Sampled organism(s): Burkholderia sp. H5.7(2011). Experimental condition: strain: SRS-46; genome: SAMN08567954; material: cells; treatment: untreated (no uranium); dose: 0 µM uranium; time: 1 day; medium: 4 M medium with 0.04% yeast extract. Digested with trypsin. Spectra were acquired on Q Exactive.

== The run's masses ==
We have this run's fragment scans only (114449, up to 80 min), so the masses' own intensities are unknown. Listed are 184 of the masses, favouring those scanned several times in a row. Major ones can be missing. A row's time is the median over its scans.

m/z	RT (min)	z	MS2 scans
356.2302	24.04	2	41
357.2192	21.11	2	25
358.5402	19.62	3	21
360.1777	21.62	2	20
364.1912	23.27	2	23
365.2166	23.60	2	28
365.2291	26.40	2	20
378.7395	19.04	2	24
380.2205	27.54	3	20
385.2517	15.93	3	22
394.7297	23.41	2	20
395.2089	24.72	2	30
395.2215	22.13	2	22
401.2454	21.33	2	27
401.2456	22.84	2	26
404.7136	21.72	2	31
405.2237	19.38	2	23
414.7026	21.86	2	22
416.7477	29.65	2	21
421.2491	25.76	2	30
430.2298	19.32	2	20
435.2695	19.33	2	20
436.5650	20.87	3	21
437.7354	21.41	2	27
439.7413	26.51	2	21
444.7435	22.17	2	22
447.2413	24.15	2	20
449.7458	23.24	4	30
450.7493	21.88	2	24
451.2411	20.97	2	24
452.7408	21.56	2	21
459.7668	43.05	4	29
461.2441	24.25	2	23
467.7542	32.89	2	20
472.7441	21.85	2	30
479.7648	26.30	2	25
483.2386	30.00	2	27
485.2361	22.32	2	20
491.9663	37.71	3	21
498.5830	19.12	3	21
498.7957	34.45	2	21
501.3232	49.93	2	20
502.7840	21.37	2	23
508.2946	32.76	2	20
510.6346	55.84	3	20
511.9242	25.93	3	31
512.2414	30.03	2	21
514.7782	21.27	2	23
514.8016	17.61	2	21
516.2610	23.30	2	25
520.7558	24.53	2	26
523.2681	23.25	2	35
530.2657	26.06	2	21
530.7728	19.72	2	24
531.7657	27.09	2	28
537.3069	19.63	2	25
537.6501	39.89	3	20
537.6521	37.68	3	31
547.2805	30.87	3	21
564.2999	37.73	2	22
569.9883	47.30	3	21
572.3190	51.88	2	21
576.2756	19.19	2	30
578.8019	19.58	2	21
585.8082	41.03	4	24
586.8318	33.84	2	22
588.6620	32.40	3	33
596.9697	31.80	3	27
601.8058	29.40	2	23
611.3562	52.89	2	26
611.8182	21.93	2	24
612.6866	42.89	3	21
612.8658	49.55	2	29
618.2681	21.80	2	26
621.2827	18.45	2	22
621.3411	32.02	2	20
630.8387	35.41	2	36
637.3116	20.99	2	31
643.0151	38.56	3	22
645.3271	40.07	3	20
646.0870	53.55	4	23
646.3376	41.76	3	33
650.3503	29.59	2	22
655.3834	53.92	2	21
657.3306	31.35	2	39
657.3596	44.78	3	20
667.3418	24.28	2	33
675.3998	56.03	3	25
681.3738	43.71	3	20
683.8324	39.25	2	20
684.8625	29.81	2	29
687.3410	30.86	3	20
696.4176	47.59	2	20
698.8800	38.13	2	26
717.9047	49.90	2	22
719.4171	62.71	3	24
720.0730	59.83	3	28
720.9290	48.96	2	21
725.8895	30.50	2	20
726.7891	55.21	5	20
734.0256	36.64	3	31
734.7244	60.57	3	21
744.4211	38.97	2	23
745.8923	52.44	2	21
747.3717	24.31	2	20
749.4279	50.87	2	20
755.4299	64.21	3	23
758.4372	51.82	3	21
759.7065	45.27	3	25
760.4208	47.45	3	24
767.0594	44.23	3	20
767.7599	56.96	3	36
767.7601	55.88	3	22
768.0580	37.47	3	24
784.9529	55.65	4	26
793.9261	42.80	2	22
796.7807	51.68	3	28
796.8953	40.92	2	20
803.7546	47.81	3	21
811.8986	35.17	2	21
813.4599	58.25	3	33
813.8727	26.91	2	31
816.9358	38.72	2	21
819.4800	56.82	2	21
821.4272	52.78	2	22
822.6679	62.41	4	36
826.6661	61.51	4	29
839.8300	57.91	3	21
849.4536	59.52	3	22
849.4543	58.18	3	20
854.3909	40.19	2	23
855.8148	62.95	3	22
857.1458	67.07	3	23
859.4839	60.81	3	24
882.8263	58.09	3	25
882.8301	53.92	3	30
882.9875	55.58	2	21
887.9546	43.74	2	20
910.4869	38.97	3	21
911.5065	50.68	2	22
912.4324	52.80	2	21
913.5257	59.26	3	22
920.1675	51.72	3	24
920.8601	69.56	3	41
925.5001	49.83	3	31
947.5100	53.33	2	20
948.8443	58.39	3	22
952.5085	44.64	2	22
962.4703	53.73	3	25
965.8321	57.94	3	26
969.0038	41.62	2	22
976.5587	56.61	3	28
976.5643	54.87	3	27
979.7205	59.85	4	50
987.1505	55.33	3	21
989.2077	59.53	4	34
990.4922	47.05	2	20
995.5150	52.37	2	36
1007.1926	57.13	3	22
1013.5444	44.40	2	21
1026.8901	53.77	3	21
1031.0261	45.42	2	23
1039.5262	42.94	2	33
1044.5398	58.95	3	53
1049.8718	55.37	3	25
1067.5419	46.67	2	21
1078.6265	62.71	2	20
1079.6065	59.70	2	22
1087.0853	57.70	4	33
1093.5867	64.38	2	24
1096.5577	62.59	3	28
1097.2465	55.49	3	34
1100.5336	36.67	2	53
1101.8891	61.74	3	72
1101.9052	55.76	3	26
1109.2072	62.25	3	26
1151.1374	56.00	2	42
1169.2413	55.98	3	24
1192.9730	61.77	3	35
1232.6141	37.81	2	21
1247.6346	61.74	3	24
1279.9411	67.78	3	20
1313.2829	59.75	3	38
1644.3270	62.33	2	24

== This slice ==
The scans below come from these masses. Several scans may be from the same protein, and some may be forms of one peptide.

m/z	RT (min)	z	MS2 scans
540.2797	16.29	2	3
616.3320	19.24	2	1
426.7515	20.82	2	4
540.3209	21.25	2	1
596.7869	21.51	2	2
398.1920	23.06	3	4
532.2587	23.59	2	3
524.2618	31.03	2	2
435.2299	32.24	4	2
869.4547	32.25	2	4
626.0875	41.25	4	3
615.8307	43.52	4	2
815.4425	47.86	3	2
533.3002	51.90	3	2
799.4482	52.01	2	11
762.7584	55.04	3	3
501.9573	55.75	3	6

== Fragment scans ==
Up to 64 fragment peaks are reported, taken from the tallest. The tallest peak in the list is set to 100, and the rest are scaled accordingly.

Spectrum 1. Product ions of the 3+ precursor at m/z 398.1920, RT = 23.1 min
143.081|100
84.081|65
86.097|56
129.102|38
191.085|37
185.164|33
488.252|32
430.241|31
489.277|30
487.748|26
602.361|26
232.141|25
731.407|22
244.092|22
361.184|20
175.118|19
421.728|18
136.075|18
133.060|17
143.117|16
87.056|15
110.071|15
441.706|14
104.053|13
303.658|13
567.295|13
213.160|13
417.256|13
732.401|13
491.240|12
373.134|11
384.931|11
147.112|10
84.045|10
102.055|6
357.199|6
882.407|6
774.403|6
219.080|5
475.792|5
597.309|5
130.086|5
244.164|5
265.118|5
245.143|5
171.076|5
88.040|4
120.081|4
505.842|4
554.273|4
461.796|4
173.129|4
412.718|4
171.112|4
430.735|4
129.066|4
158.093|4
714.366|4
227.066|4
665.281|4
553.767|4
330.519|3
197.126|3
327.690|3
Hits:
1. SMDQEIKEGR | 99%
Explained peaks:
84.045,Imm-E-H2O
84.081,Imm-K-NH3
86.097,Imm-L/I
88.040,Imm-D
102.055,Imm-E
104.053,Imm-M
158.093,y1-NH3+
175.118,y1+
191.085,a2+
219.080,b2+
232.141,y2+
245.143,y4++
357.199,y6-H2O++
361.184,y3+
373.134,int(DQE)
430.241,y7++
487.748,y8++
488.252,y8++ M+1
489.277,y4+
602.361,y5+
731.407,y6+

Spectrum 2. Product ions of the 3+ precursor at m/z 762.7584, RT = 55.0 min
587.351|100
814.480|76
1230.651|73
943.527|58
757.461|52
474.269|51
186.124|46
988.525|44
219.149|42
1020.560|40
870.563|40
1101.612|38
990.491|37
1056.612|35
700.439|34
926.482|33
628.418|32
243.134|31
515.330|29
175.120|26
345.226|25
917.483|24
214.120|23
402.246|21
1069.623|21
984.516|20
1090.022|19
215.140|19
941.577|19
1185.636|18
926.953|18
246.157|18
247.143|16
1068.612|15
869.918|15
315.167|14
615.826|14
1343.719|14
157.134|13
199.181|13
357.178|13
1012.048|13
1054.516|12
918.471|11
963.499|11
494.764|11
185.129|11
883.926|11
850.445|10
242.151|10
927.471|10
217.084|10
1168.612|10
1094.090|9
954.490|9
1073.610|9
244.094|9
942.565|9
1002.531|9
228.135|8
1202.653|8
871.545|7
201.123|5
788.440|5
Hits:
1. VFNTARVEALELENLIEVAR | 99%
Explained peaks:
157.134,int(AL-CO)
175.120,y1+
185.129,int(AL)
215.140,int(LE-CO)
219.149,a2+
228.135,int(NL)
243.134,int(LE)
244.094,int(EN)
246.157,y2+
247.143,b2+
345.226,y3+
357.178,int(LEN)
474.269,y4+
494.764,b9++
587.351,y5+
615.826,b11++
700.439,y6+
788.440,b7+
814.480,y7+
850.445,b15++
917.483,b8+
926.482,y8-NH3+
943.527,y8+
988.525,b9+
1012.048,b18-H2O++
1020.560,y18++
1056.612,y9+
1073.610,a10+
1094.090,y19++
1101.612,b10+
1168.612,y10-NH3+
1185.636,y10+
1202.653,a11+
1230.651,b11+
1343.719,b12+

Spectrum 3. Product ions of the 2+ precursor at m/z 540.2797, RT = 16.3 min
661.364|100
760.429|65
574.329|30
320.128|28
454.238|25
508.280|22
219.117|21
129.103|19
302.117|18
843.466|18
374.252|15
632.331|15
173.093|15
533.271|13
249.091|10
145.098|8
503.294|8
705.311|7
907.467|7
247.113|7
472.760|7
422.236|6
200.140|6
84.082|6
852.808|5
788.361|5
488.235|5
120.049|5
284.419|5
Hits:
1. ATM[Oxidation]VSAEARK | 99%
Explained peaks:
84.082,Imm-K-NH3
129.103,y1-H2O+
145.098,a2+
173.093,b2+
219.117,int(M[Oxidation]V-CO)
247.113,int(M[Oxidation]V)
249.091,int(TM[Oxidation])
302.117,b3-H2O+
320.128,b3+
374.252,y3+
422.236,y8-CH4SO++
454.238,y8++
503.294,y4+
508.280,precursor-CH4SO++
574.329,y5+
661.364,y6+
760.429,y7+
843.466,y8-CH4SO+
907.467,y8+

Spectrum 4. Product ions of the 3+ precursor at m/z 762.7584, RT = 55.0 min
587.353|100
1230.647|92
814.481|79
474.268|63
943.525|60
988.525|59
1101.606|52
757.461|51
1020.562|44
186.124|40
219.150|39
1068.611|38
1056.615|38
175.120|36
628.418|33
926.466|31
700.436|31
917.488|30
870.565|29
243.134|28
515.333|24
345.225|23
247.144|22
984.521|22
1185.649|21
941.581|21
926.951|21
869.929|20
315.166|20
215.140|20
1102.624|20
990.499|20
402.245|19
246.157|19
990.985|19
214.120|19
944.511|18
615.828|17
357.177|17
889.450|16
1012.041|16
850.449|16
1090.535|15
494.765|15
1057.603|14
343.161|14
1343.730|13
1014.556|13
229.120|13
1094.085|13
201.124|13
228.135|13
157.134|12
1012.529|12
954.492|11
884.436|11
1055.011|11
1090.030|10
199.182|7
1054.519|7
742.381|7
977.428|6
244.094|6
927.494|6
Same precursor as scan 2 and at about the same time. Shared peaks include scan 2's y5+, y6+, y7+, y8+, y9+, y10+, y18++ and y19++.
Hits:
1. VFNTARVEALELENLIEVAR | 99%
Explained peaks:
175.120,y1+
215.140,int(LE-CO)
219.150,a2+
228.135,int(NL)
229.120,y4-NH3++
243.134,int(LE)
244.094,int(EN)
246.157,y2+
247.144,b2+
345.225,y3+
357.177,int(LEN)
474.268,y4+
494.765,b9++
587.353,y5+
615.828,b11++
700.436,y6+
814.481,y7+
850.449,b15++
917.488,b8+
943.525,y8+
988.525,b9+
1012.041,b18-H2O++
1012.529,b18-NH3++
1020.562,y18++
1056.615,y9+
1094.085,y19++
1101.606,b10+
1185.649,y10+
1230.647,b11+
1343.730,b12+

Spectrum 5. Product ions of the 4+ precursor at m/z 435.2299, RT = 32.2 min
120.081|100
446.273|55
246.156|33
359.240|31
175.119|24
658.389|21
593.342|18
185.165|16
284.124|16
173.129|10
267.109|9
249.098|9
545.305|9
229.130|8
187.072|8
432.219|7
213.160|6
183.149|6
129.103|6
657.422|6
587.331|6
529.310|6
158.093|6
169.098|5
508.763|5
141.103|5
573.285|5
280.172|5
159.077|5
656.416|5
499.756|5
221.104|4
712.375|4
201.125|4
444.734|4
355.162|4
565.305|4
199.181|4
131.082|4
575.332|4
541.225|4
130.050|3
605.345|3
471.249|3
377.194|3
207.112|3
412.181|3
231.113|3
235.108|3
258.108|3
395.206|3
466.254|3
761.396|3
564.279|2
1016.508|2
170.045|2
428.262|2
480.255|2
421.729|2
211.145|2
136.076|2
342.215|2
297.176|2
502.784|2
Hits:
1. EHKPLPADAGEFSLAR | 99%
Explained peaks:
120.081,Imm-F
141.103,int(PA-CO)
158.093,y1-NH3+
159.077,int(AD-CO)
169.098,int(PA)
173.129,int(SL-CO)
175.119,y1+
183.149,int(PL-CO)
187.072,int(AD)
201.125,int(SL)
207.112,int(FS-CO)
211.145,int(PL)
229.130,y2-NH3+
235.108,int(FS)
246.156,y2+
249.098,b2-H2O+
258.108,int(ADA)
267.109,b2+
284.124,int(PAD)
297.176,y5++
342.215,y3-NH3+
355.162,int(PADA)
359.240,y3+
377.194,b3-H2O+
395.206,b3+
412.181,int(PADAG)
428.262,y4-H2O+
444.734,b8++
446.273,y4+
471.249,b9-H2O++
480.255,b9++
499.756,b10-H2O++
508.763,b10++
541.225,int(PADAGE)
564.279,b11-H2O++
573.285,b11++
575.332,y5-H2O+
587.331,b5-H2O+
593.342,y5+
605.345,b5+
761.396,y7-H2O+

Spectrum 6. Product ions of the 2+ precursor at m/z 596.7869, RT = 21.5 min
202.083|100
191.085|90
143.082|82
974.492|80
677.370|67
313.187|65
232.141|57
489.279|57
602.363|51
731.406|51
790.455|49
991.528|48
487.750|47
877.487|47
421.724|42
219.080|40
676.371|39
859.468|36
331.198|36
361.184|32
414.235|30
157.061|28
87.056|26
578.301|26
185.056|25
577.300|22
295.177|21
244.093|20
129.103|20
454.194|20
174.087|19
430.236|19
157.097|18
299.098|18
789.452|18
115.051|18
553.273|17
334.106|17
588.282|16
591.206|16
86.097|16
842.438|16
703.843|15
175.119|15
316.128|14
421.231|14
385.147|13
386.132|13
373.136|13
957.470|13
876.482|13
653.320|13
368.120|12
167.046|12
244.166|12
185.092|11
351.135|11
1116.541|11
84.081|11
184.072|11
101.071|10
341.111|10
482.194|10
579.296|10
Same neutral mass as scan 1, at another charge, but 2 min earlier. Shared peaks include scan 1's y1+, y2+, y3+, y4+, y5+, y6+, y7++ and y8++.
Hits:
1. SMDQEIKEGR | 99%
Explained peaks:
84.081,Imm-K-NH3
86.097,Imm-L/I
101.071,Imm-Q
175.119,y1+
191.085,a2+
219.080,b2+
232.141,y2+
244.093,int(DQ)
334.106,b3+
361.184,y3+
373.136,int(DQE)
421.231,y7-H2O++
421.724,y7-NH3++
430.236,y7++
487.750,y8++
489.279,y4+
553.273,y9++
591.206,b5+
602.363,y5+
731.406,y6+
842.438,y7-NH3+
859.468,y7+
957.470,y8-NH3+
974.492,y8+

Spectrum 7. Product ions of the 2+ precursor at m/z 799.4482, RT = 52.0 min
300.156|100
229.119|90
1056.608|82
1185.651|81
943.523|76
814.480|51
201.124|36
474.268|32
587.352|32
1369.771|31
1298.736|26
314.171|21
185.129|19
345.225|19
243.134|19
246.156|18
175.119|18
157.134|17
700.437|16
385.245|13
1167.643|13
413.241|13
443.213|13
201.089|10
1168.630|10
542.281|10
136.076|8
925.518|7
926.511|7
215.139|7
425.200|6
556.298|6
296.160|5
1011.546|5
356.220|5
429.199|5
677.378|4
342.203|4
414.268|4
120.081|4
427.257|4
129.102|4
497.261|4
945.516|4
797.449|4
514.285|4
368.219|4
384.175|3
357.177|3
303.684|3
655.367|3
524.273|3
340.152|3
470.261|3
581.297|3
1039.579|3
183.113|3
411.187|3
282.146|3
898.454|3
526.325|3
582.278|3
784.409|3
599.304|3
Compared with scan 2, the neutral mass is about 688.37 Da lighter. Shared peaks include scan 2's y3+, y4+, y5+, y6+, y7+, y8+, y9+ and y10+. Shifted by that mass: scan 2's b8+ to 229.119 (b2+ here), b9+ to 300.156 (b3+ here), b10+ to 413.241 (b4+ here), b11+ to 542.281 (b5+ here).
Hits:
1. VEALELENLIEVAR | 99%
Explained peaks:
157.134,int(AL-CO)
175.119,y1+
185.129,int(AL)
201.089,int(EA)
201.124,a2+
215.139,int(LE-CO)
229.119,b2+
243.134,int(LE)
246.156,y2+
282.146,b3-H2O+
296.160,int(EAL-H2O)
300.156,b3+
314.171,int(EAL)
342.203,int(IEV)
345.225,y3+
356.220,int(LEL)
357.177,int(LEN)
385.245,a4+
413.241,b4+
427.257,int(ALEL)
443.213,int(EALE)
470.261,int(LENL)
474.268,y4+
514.285,a5+
524.273,b5-H2O+
542.281,b5+
587.352,y5+
655.367,b6+
700.437,y6+
784.409,b7+
797.449,y7-NH3+
814.480,y7+
898.454,b8+
925.518,y8-H2O+
943.523,y8+
1011.546,b9+
1039.579,y9-NH3+
1056.608,y9+
1167.643,y10-H2O+
1168.630,y10-NH3+
1185.651,y10+
1298.736,y11+
1369.771,y12+

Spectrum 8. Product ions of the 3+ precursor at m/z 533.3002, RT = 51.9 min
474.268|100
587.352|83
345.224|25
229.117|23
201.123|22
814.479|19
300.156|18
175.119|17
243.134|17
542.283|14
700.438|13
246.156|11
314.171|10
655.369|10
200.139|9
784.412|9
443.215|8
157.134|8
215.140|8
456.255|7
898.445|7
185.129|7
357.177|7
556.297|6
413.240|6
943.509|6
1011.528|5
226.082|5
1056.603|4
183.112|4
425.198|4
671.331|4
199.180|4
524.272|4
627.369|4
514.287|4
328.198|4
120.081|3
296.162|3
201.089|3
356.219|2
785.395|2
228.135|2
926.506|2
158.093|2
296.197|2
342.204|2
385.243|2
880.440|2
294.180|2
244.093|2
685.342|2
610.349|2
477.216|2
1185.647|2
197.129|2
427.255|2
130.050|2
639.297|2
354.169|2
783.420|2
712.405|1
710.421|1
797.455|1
The same neutral mass as scan 7, at another charge and at about the same time. Shared peaks include that scan's y3+, y4+, y5+, y6+, y7+, y8+, y9+ and y10+.
Hits:
1. VEALELENLIEVAR | 99%
Explained peaks:
157.134,int(AL-CO)
158.093,y1-NH3+
175.119,y1+
185.129,int(AL)
200.139,int(NL-CO)
201.123,a2+
215.140,int(LE-CO)
226.082,int(EN-H2O)
228.135,int(NL)
229.117,b2+
243.134,int(LE)
244.093,int(EN)
246.156,y2+
294.180,y5++
296.162,int(EAL-H2O)
300.156,b3+
314.171,int(EAL)
328.198,y3-NH3+
342.204,y6-NH3++
345.224,y3+
356.219,int(LEL)
357.177,int(LEN)
385.243,a4+
413.240,b4+
427.255,int(ALEL)
443.215,int(EALE)
456.255,y4-H2O+
474.268,y4+
514.287,a5+
524.272,b5-H2O+
542.283,b5+
587.352,y5+
627.369,a6+
655.369,b6+
700.438,y6+
784.412,b7+
797.455,y7-NH3+
814.479,y7+
880.440,b8-H2O+
898.445,b8+
926.506,y8-NH3+
943.509,y8+
1011.528,b9+
1056.603,y9+
1185.647,y10+

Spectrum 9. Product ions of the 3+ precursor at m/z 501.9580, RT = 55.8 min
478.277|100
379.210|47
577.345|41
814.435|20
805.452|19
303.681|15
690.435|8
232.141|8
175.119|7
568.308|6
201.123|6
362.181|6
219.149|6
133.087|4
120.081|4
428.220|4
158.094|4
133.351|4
Hits:
1. LGTNSLLDLVVFGR | 99%
Explained peaks:
120.081,Imm-F
158.094,y1-NH3+
175.119,y1+
201.123,int(SL)
232.141,y2+
362.181,y3-NH3+
379.210,y3+
478.277,y4+
568.308,b6-H2O+
577.345,y5+
690.435,y6+
805.452,y7+
814.435,b8+

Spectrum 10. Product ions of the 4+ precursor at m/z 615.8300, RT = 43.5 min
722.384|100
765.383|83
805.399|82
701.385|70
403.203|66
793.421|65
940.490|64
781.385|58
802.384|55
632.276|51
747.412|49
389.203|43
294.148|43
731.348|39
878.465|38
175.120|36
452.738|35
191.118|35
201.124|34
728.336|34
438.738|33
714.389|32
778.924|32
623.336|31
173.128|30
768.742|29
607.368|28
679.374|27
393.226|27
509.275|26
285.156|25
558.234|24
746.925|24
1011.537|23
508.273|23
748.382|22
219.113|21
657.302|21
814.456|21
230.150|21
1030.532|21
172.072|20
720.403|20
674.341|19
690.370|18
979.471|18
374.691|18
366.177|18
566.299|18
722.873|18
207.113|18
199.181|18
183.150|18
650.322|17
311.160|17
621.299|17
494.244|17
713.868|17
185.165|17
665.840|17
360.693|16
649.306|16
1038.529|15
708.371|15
Hits:
1. GVGPNKDHVLLDLSHIGAETIM[Oxidation]K | 99%
Explained peaks:
230.150,y2-CH4SO+
294.148,y2+
403.203,b8++
452.738,b9++
509.275,b10++
623.336,b12++
650.322,b7-H2O+
665.840,y12++
679.374,y18+++
701.385,y7-CH4SO+
713.868,y13-NH3++
714.389,b14-H2O++
722.384,y13++
746.925,y14-CH4SO++
765.383,y7+
768.742,y21+++
778.924,y14++
805.399,b8+
878.465,y8+

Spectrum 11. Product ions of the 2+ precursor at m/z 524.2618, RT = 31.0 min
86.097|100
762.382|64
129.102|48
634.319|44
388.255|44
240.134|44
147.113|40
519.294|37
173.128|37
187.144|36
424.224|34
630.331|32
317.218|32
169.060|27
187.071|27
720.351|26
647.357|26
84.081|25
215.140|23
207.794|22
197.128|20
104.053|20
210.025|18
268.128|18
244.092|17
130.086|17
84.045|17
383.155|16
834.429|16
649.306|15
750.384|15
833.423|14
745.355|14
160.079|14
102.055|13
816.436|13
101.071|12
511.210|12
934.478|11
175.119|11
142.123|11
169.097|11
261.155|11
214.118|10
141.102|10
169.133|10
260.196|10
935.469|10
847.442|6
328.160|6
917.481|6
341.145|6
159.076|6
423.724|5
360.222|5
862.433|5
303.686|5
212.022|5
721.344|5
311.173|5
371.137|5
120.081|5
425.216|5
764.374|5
Hits:
1. EGVDQMAGLK | 99%
Explained peaks:
84.045,Imm-E-H2O
84.081,Imm-K-NH3
86.097,Imm-L/I
101.071,Imm-Q
102.055,a1+
104.053,Imm-M
129.102,y1-H2O+
130.086,y1-NH3+
147.113,y1+
159.076,a2+
169.060,b2-H2O+
187.071,b2+
244.092,int(DQ)
260.196,y2+
268.128,b3-H2O+
317.218,y3+
383.155,b4-H2O+
388.255,y4+
511.210,b5-H2O+
519.294,y5+
630.331,y6-NH3+
647.357,y6+
745.355,y7-NH3+
762.382,y7+

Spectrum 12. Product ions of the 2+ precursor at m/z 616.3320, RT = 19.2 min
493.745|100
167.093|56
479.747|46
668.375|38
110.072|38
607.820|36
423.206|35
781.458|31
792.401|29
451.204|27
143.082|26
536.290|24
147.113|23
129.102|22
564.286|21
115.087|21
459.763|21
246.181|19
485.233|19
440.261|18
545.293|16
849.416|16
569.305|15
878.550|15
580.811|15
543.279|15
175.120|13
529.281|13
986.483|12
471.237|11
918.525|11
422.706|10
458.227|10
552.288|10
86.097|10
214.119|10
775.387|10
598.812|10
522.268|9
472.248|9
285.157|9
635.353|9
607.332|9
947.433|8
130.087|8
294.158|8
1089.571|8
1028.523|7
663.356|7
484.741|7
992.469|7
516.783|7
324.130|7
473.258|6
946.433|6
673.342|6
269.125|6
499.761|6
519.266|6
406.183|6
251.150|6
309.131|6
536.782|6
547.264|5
Hits:
1. AAGNHIVEH[Carbamidomethyl]VK | 75%
2. anything else | 25%
Explained peaks:
86.097,Imm-L/I
110.072,Imm-H
115.087,a2+
129.102,y1-H2O+
130.087,y1-NH3+
143.082,b2+
147.113,y1+
246.181,y2+
251.150,int(HI)
294.158,int(H[Carbamidomethyl]V)
309.131,int(GNH)
324.130,int(EH[Carbamidomethyl])
440.261,y3+
451.204,b5+
459.763,y7++
484.741,b9-H2O++
485.233,b9-NH3++
493.745,b9++
516.783,y8++
522.268,int(VEH[Carbamidomethyl]V)
536.290,y9-H2O++
536.782,y9-NH3++
543.279,b10++
545.293,y9++
547.264,b6-NH3+
564.286,b6+
569.305,y4+
580.811,y10++
607.332,precursor-H2O++
607.820,precursor-NH3++
663.356,b7+
668.375,y5+
781.458,y6+
792.401,b8+
918.525,y7+
986.483,b9+
1089.571,y9+

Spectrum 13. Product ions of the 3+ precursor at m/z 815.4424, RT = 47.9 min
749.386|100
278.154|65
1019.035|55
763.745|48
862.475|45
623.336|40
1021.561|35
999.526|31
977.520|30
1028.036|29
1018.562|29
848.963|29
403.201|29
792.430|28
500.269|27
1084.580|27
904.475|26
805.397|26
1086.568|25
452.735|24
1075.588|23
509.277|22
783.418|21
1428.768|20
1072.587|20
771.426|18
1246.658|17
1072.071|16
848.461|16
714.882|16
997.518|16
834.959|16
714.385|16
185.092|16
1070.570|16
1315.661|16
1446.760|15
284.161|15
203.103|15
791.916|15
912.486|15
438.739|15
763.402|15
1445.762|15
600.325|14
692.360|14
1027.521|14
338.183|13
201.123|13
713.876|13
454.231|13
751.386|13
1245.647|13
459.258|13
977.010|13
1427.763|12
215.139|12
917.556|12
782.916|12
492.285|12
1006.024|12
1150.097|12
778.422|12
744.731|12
Compared with scan 10, the neutral mass is about 15.99 Da lighter. Recurring here: scan 10's b8+, b8++, b9++, b10++ and b12++. Shifted by that mass, divided by the ion's charge: that scan's y2+ to 278.154, y7+ to 749.386, y8+ to 862.475, y13++ to 714.385, y21+++ to 763.402.
Hits:
1. GVGPNKDHVLLDLSHIGAETIMK | 99%
Explained peaks:
201.123,int(LS)
215.139,int(TI)
278.154,y2+
338.183,int(LSH)
403.201,b8++
452.735,b9++
492.285,y4+
500.269,y9++
509.277,b10++
600.325,y11++
623.336,b12++
692.360,y6+
714.385,y13++
714.882,b14-NH3++
749.386,y7+
763.402,y21+++
782.916,b15-H2O++
783.418,b15-NH3++
791.916,b15++
805.397,b8+
848.461,b16++
848.963,b16++ M+1
862.475,y8+
904.475,b9+
912.486,b18++
977.010,b19++
999.526,y9+
1019.035,b20-NH3++
1027.521,b20++
1086.568,y10+
1245.647,b12+
1246.658,b12+ M+1
1427.763,y13+
1428.768,b14-NH3+
1445.762,b14+
1446.760,b14+ M+1

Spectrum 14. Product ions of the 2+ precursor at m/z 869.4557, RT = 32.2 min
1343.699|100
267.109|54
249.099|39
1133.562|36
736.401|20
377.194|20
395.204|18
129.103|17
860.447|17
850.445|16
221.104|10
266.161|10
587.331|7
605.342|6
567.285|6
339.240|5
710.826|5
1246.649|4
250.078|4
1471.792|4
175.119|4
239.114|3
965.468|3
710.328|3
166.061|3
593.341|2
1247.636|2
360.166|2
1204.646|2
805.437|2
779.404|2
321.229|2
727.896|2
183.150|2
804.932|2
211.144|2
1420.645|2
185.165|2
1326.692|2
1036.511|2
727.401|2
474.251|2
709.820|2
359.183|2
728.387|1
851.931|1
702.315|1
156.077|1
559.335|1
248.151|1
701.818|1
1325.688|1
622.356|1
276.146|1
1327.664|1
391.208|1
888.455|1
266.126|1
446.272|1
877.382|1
Same neutral mass as scan 5, in a different charge state and at about the same time. The peaks in common include that scan's b2+, b3+, b5+, y1+, y4+ and y5+.
Hits:
1. EHKPLPADAGEFSLAR | 99%
Explained peaks:
175.119,y1+
183.150,int(PL-CO)
211.144,int(PL)
239.114,a2+
249.099,b2-H2O+
266.161,int(HK)
267.109,b2+
339.240,int(KPL)
377.194,b3-H2O+
395.204,b3+
446.272,y4+
474.251,b4-H2O+
567.285,y11++
587.331,b5-H2O+
593.341,y5+
605.342,b5+
727.401,y14-H2O++
727.896,y14-H2O++ M+1
736.401,y14++
779.404,y7+
804.932,y15++
805.437,y15++ M+1
850.445,y8+
860.447,precursor-H2O++
888.455,b8+
965.468,y9+
1036.511,y10+
1133.562,y11+
1246.649,y12+
1325.688,y13-H2O+
1326.692,y13-H2O+ M+1
1343.699,y13+
1471.792,y14+

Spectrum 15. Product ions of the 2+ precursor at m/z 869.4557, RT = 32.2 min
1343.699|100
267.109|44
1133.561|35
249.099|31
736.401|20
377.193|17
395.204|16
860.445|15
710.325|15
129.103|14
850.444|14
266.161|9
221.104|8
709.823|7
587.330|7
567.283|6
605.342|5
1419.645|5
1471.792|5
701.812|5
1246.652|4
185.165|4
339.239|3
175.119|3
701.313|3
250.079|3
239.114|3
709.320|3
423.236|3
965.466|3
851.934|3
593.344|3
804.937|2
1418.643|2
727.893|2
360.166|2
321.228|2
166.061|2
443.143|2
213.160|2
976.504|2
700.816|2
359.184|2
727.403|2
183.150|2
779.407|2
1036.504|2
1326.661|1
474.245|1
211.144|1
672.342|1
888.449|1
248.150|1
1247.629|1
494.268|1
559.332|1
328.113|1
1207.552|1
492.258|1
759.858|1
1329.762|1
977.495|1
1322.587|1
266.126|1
Same precursor as scan 14 and at about the same time. The peaks in common include that scan's y10+, y11+, y11++, y12+, y13+, y14+, y14++ and y15++.
Hits:
1. EHKPLPADAGEFSLAR | 99%
Explained peaks:
175.119,y1+
183.150,int(PL-CO)
211.144,int(PL)
239.114,a2+
249.099,b2-H2O+
266.161,int(HK)
267.109,b2+
339.239,int(KPL)
377.193,b3-H2O+
395.204,b3+
474.245,b4-H2O+
492.258,b4+
567.283,y11++
587.330,b5-H2O+
593.344,y5+
605.342,b5+
727.893,y14-NH3++
736.401,y14++
779.407,y7+
804.937,y15++
850.444,y8+
860.445,precursor-H2O++
965.466,y9+
1036.504,y10+
1133.561,y11+
1246.652,y12+
1326.661,y13-NH3+
1343.699,y13+
1471.792,y14+

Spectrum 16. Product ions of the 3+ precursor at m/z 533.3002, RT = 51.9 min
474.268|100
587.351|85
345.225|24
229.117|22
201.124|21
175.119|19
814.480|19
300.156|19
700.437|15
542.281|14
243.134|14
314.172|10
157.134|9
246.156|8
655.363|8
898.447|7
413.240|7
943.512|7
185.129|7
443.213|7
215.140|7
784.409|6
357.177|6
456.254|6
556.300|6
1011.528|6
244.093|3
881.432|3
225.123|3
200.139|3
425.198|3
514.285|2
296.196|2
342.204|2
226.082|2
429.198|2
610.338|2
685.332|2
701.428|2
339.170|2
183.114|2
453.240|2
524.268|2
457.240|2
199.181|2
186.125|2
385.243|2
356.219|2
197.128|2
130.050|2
Same precursor as scan 8 and at about the same time. Shared peaks include scan 8's y1+, y2+, y3+, y4+, y5+, y6+, y7+ and y8+.
Hits:
1. VEALELENLIEVAR | 99%
Explained peaks:
157.134,int(AL-CO)
175.119,y1+
185.129,int(AL)
201.124,a2+
215.140,int(LE-CO)
225.123,int(LE-H2O)
226.082,int(EN-H2O)
229.117,b2+
243.134,int(LE)
244.093,int(EN)
246.156,y2+
300.156,b3+
314.172,int(EAL)
342.204,y6-NH3++
345.225,y3+
356.219,int(LEL)
357.177,int(LEN)
385.243,a4+
413.240,b4+
443.213,int(EALE)
456.254,y4-H2O+
457.240,y4-NH3+
474.268,y4+
514.285,a5+
524.268,b5-H2O+
542.281,b5+
587.351,y5+
655.363,b6+
700.437,y6+
784.409,b7+
814.480,y7+
881.432,b8-NH3+
898.447,b8+
943.512,y8+
1011.528,b9+

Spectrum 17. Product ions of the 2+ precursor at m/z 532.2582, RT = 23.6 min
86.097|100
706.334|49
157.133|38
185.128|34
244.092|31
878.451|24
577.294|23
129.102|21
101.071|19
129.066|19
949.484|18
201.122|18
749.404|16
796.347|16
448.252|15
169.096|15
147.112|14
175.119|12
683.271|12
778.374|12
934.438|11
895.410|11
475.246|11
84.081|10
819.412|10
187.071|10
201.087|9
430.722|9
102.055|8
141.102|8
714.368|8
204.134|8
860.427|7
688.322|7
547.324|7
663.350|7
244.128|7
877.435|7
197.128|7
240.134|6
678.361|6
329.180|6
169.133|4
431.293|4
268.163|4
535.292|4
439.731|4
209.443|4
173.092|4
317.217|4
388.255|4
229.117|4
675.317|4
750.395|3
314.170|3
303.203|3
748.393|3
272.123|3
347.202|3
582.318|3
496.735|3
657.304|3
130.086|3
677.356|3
Against scan 11, the neutral mass is about 15.99 Da heavier. The peaks in common include scan 11's b2+, y1+, y3+ and y4+. Shifted by that mass: that scan's y5+ to 535.292, y6+ to 663.350, y7+ to 778.374.
Hits:
1. EGVDQM[Oxidation]AGLK | 98%
Explained peaks:
84.081,Imm-K-NH3
86.097,Imm-L/I
101.071,Imm-Q
102.055,a1+
129.102,y1-H2O+
130.086,y1-NH3+
147.112,y1+
187.071,b2+
272.123,int(GVD)
317.217,y3+
388.255,y4+
535.292,y5+
663.350,y6+
778.374,y7+
860.427,y8-NH3+
877.435,y8+
Apparently also in the isolation window: GADIEETATR (2+, m/z 531.76): b2+ 129.066, y1+ 175.119, b3+ 244.092, y3+ 347.202, y4+ 448.252, y5+ 577.294, y6+ 706.334

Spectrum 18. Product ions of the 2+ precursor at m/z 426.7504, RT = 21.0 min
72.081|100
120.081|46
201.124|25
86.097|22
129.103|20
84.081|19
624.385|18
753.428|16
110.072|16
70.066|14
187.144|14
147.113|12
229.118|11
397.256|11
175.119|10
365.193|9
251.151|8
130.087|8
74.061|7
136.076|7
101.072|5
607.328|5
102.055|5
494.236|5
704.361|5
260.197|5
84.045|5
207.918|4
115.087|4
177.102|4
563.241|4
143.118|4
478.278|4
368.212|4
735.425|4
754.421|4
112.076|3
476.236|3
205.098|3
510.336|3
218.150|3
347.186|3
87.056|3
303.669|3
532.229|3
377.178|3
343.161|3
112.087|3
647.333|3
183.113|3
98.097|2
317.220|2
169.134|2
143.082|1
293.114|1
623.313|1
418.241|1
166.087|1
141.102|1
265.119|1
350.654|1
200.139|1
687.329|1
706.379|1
Hits:
1. VENIHLK | 99%
Explained peaks:
72.081,Imm-V
84.045,Imm-E-H2O
84.081,Imm-K-NH3
86.097,Imm-L/I
87.056,Imm-N
102.055,Imm-E
110.072,Imm-H
129.103,y1-H2O+
130.087,y1-NH3+
147.113,y1+
201.124,a2+
229.118,b2+
251.151,int(IH)
260.197,y2+
343.161,b3+
365.193,int(NIH)
368.212,y6-H2O++
397.256,y3+
418.241,precursor-NH3++
478.278,int(NIHL)
494.236,int(ENIH)
510.336,y4+
624.385,y5+
753.428,y6+

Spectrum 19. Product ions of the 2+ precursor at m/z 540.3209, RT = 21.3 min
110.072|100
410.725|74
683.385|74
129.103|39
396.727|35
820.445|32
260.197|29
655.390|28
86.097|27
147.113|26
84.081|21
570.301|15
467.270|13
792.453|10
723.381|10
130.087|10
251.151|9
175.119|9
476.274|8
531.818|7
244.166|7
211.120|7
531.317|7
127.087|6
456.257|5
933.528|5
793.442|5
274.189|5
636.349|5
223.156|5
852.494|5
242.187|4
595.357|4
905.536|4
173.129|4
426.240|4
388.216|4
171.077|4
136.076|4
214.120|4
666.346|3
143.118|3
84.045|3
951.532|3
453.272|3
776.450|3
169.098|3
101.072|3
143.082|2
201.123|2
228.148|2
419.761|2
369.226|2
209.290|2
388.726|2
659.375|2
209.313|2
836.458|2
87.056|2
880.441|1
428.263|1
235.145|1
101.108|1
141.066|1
Against scan 18, the neutral mass is about 227.14 Da heavier. The peaks in common include scan 18's y1+ and y2+. Moved by the same mass: that scan's b2+ to 456.257 (b4+ here), b3+ to 570.301 (b5+ here).
Hits:
1. ARVENIHLK | 99%
Explained peaks:
84.045,Imm-E-H2O
84.081,Imm-K-NH3
86.097,Imm-L/I
87.056,Imm-N
101.108,Imm-K
110.072,Imm-H
129.103,y1-H2O+
130.087,y1-NH3+
147.113,y1+
211.120,b2-NH3+
223.156,int(IH-CO)
228.148,b2+
242.187,y2-H2O+
251.151,int(IH)
260.197,y2+
410.725,b7++
428.263,a4+
456.257,b4+
467.270,b8++
531.317,precursor-H2O++
531.818,precursor-H2O++ M+1
570.301,b5+
655.390,a6+
683.385,b6+
792.453,a7+
820.445,b7+
852.494,y7+
905.536,a8+
933.528,b8+

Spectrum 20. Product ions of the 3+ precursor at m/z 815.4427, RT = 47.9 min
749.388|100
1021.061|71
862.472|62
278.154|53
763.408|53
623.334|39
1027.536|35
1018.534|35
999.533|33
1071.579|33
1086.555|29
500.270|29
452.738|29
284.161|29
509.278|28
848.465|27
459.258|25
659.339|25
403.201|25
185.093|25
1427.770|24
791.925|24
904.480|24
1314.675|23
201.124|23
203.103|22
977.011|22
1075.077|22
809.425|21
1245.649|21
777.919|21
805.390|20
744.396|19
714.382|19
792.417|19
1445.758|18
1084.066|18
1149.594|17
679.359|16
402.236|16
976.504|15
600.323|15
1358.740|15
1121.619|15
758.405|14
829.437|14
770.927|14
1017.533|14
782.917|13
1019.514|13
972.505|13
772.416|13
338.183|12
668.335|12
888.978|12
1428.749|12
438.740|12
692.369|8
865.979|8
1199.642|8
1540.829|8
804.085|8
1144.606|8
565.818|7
The same precursor as scan 13 and at about the same time. Recurring here: that scan's y8+, y9+, y9++, y10+, y11++, y13+, y13++ and y21+++.
Hits:
1. GVGPNKDHVLLDLSHIGAETIMK | 99%
Explained peaks:
201.124,int(LS)
278.154,y2+
338.183,int(LSH)
403.201,b8++
452.738,b9++
500.270,y9++
509.278,b10++
565.818,b11++
600.323,y11++
623.334,b12++
668.335,b7+
692.369,y6+
714.382,y13++
744.396,y20+++
749.388,y7+
763.408,y21+++
770.927,y14++
782.917,b15-H2O++
791.925,b15++
805.390,b8+
809.425,precursor-H2O+++
848.465,b16++
862.472,y8+
888.978,y16++
904.480,b9+
977.011,b19++
999.533,y9+
1017.533,b10+
1018.534,b20-H2O++
1027.536,b20++
1075.077,b21-H2O++
1084.066,b21++
1086.555,y10+
1144.606,y21++
1149.594,b22++
1199.642,y11+
1245.649,b12+
1314.675,y12+
1358.740,b13+
1427.770,y13+
1428.749,b14-NH3+
1445.758,b14+
1540.829,y14+

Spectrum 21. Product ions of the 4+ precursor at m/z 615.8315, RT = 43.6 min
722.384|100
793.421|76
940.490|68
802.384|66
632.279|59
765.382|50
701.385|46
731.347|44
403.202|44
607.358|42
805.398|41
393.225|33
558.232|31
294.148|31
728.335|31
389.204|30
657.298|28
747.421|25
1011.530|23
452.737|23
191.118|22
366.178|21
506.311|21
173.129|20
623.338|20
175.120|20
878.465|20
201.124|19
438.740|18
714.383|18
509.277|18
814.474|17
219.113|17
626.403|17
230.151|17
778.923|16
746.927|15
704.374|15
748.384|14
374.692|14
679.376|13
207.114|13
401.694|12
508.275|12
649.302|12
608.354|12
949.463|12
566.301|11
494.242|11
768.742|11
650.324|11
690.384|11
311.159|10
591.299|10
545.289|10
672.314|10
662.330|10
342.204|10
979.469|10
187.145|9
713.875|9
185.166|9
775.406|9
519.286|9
Same precursor as scan 10 and at about the same time. Shared peaks include that scan's b12++, y2+, y7+, y8+, y13++, y14++, y18+++ and y21+++.
Hits:
1. GVGPNKDHVLLDLSHIGAETIM[Oxidation]K | 90%
Explained peaks:
230.151,y2-CH4SO+
294.148,y2+
342.204,int(LLD)
403.202,b8++
452.737,b9++
508.275,y4+
509.277,b10++
623.338,b12++
650.324,b7-H2O+
679.376,y18+++
690.384,y13-CH4SO++
701.385,y7-CH4SO+
713.875,y13-NH3++
714.383,b14-H2O++
722.384,y13++
746.927,y14-CH4SO++
765.382,y7+
768.742,y21+++
778.923,y14++
805.398,b8+
814.474,y8-CH4SO+
878.465,y8+

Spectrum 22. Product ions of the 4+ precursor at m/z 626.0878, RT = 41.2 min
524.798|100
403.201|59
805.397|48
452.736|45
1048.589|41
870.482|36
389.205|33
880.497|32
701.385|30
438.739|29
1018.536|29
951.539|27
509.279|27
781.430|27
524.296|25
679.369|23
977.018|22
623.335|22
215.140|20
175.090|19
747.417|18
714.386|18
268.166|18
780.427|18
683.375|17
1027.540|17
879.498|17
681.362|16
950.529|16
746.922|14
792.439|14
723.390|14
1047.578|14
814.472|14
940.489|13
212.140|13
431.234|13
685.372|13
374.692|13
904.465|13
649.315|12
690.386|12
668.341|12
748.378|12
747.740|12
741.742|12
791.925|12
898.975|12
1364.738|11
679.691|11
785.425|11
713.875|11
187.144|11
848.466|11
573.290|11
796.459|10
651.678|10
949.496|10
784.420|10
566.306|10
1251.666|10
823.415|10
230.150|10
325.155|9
Hits:
1. GVGPNKDHVLLDLSHIGAETIM[Carbamidomethyl]K | 30%
2. GVGPNKDHVLLDLSHIGAE[Carbamidomethyl]TIMK | 5%
3. anything else | 65%
Explained peaks, taking the likeliest candidate:
403.201,b8++
431.234,y3-NH3+
452.736,b9++
509.279,b10++
623.335,b12++
651.678,b19+++
668.341,b7+
685.372,b20+++
714.386,b14-H2O++
723.390,b14++
791.925,b15++
805.397,b8+
848.466,b16++
904.465,b9+
977.018,b19++
1018.536,b20-H2O++
1027.540,b20++

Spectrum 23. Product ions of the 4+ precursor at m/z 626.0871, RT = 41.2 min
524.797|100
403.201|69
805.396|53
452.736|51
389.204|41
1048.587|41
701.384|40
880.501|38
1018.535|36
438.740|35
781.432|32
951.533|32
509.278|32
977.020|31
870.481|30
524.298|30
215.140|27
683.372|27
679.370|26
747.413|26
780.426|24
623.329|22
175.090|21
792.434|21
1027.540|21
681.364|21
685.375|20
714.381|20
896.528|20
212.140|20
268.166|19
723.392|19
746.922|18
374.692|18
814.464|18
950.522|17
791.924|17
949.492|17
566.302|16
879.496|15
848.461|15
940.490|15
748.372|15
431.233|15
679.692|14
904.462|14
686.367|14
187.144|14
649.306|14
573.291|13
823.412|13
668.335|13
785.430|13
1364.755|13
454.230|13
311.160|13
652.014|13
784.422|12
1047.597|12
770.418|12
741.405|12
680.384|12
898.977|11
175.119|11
Hits:
1. GVGPNKDHVLLDLSHIGAETIM[Carbamidomethyl]K | 25%
2. GVGPNKDHVLLDLSHIGAE[Carbamidomethyl]TIMK | 10%
3. anything else | 65%
Explained peaks, taking the likeliest candidate:
403.201,b8++
431.233,y3-NH3+
452.736,b9++
509.278,b10++
623.329,b12++
668.335,b7+
714.381,b14-H2O++
723.392,b14++
791.924,b15++
805.396,b8+
848.461,b16++
904.462,b9+
977.020,b19++
1018.535,b20-H2O++
1027.540,b20++

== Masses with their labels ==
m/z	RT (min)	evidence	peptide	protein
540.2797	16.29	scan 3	ATM[Oxidation]VSAEARK	Succinate dehydrogenase flavoprotein subunit (A0AAQ0FAA4)
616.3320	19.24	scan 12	AAGNHIVEH[Carbamidomethyl]VK (uncertain)	Succinate dehydrogenase flavoprotein subunit (A0AAQ0FAA4), if the peptide is right
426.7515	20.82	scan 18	VENIHLK	Succinate dehydrogenase flavoprotein subunit (A0AAQ0FAA4)
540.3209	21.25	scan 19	ARVENIHLK	Succinate dehydrogenase flavoprotein subunit (A0AAQ0FAA4)
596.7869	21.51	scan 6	SMDQEIKEGR	Succinate dehydrogenase flavoprotein subunit (A0AAQ0FAA4)
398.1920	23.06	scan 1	SMDQEIKEGR	Succinate dehydrogenase flavoprotein subunit (A0AAQ0FAA4)
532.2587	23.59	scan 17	EGVDQM[Oxidation]AGLK	Succinate dehydrogenase flavoprotein subunit (A0AAQ0FAA4)
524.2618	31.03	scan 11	EGVDQMAGLK	Succinate dehydrogenase flavoprotein subunit (A0AAQ0FAA4)
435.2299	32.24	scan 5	EHKPLPADAGEFSLAR	Succinate dehydrogenase flavoprotein subunit (A0AAQ0FAA4)
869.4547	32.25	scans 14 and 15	EHKPLPADAGEFSLAR	Succinate dehydrogenase flavoprotein subunit (A0AAQ0FAA4)
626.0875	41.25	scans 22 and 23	GVGPNKDHVLLDLSHIGAETIM[Carbamidomethyl]K (only a guess)	Succinate dehydrogenase flavoprotein subunit (A0AAQ0FAA4), if the peptide is right
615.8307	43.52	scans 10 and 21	GVGPNKDHVLLDLSHIGAETIM[Oxidation]K	Succinate dehydrogenase flavoprotein subunit (A0AAQ0FAA4)
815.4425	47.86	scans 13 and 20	GVGPNKDHVLLDLSHIGAETIMK	Succinate dehydrogenase flavoprotein subunit (A0AAQ0FAA4)
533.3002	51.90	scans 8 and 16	VEALELENLIEVAR	Succinate dehydrogenase flavoprotein subunit (A0AAQ0FAA4)
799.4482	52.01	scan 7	VEALELENLIEVAR	Succinate dehydrogenase flavoprotein subunit (A0AAQ0FAA4)
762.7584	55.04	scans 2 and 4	VFNTARVEALELENLIEVAR	Succinate dehydrogenase flavoprotein subunit (A0AAQ0FAA4)
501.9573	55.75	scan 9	LGTNSLLDLVVFGR	Succinate dehydrogenase flavoprotein subunit (A0AAQ0FAA4)

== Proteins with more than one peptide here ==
- Scans 1, 2, 3, 4, 5, 6, 7, 8, 9, 10, 11, 13, 14, 15, 16, 17, 18, 19, 20 and 21: 10 peptides of Succinate dehydrogenase flavoprotein subunit (DPR02_30330, A0AAQ0FAA4, Burkholderia cepacia). These scans cover residues 297-329, 403-416, 431-446, 485-503 and 508-537 of its 591 residues. Scans 12, 22 and 23 may belong here too.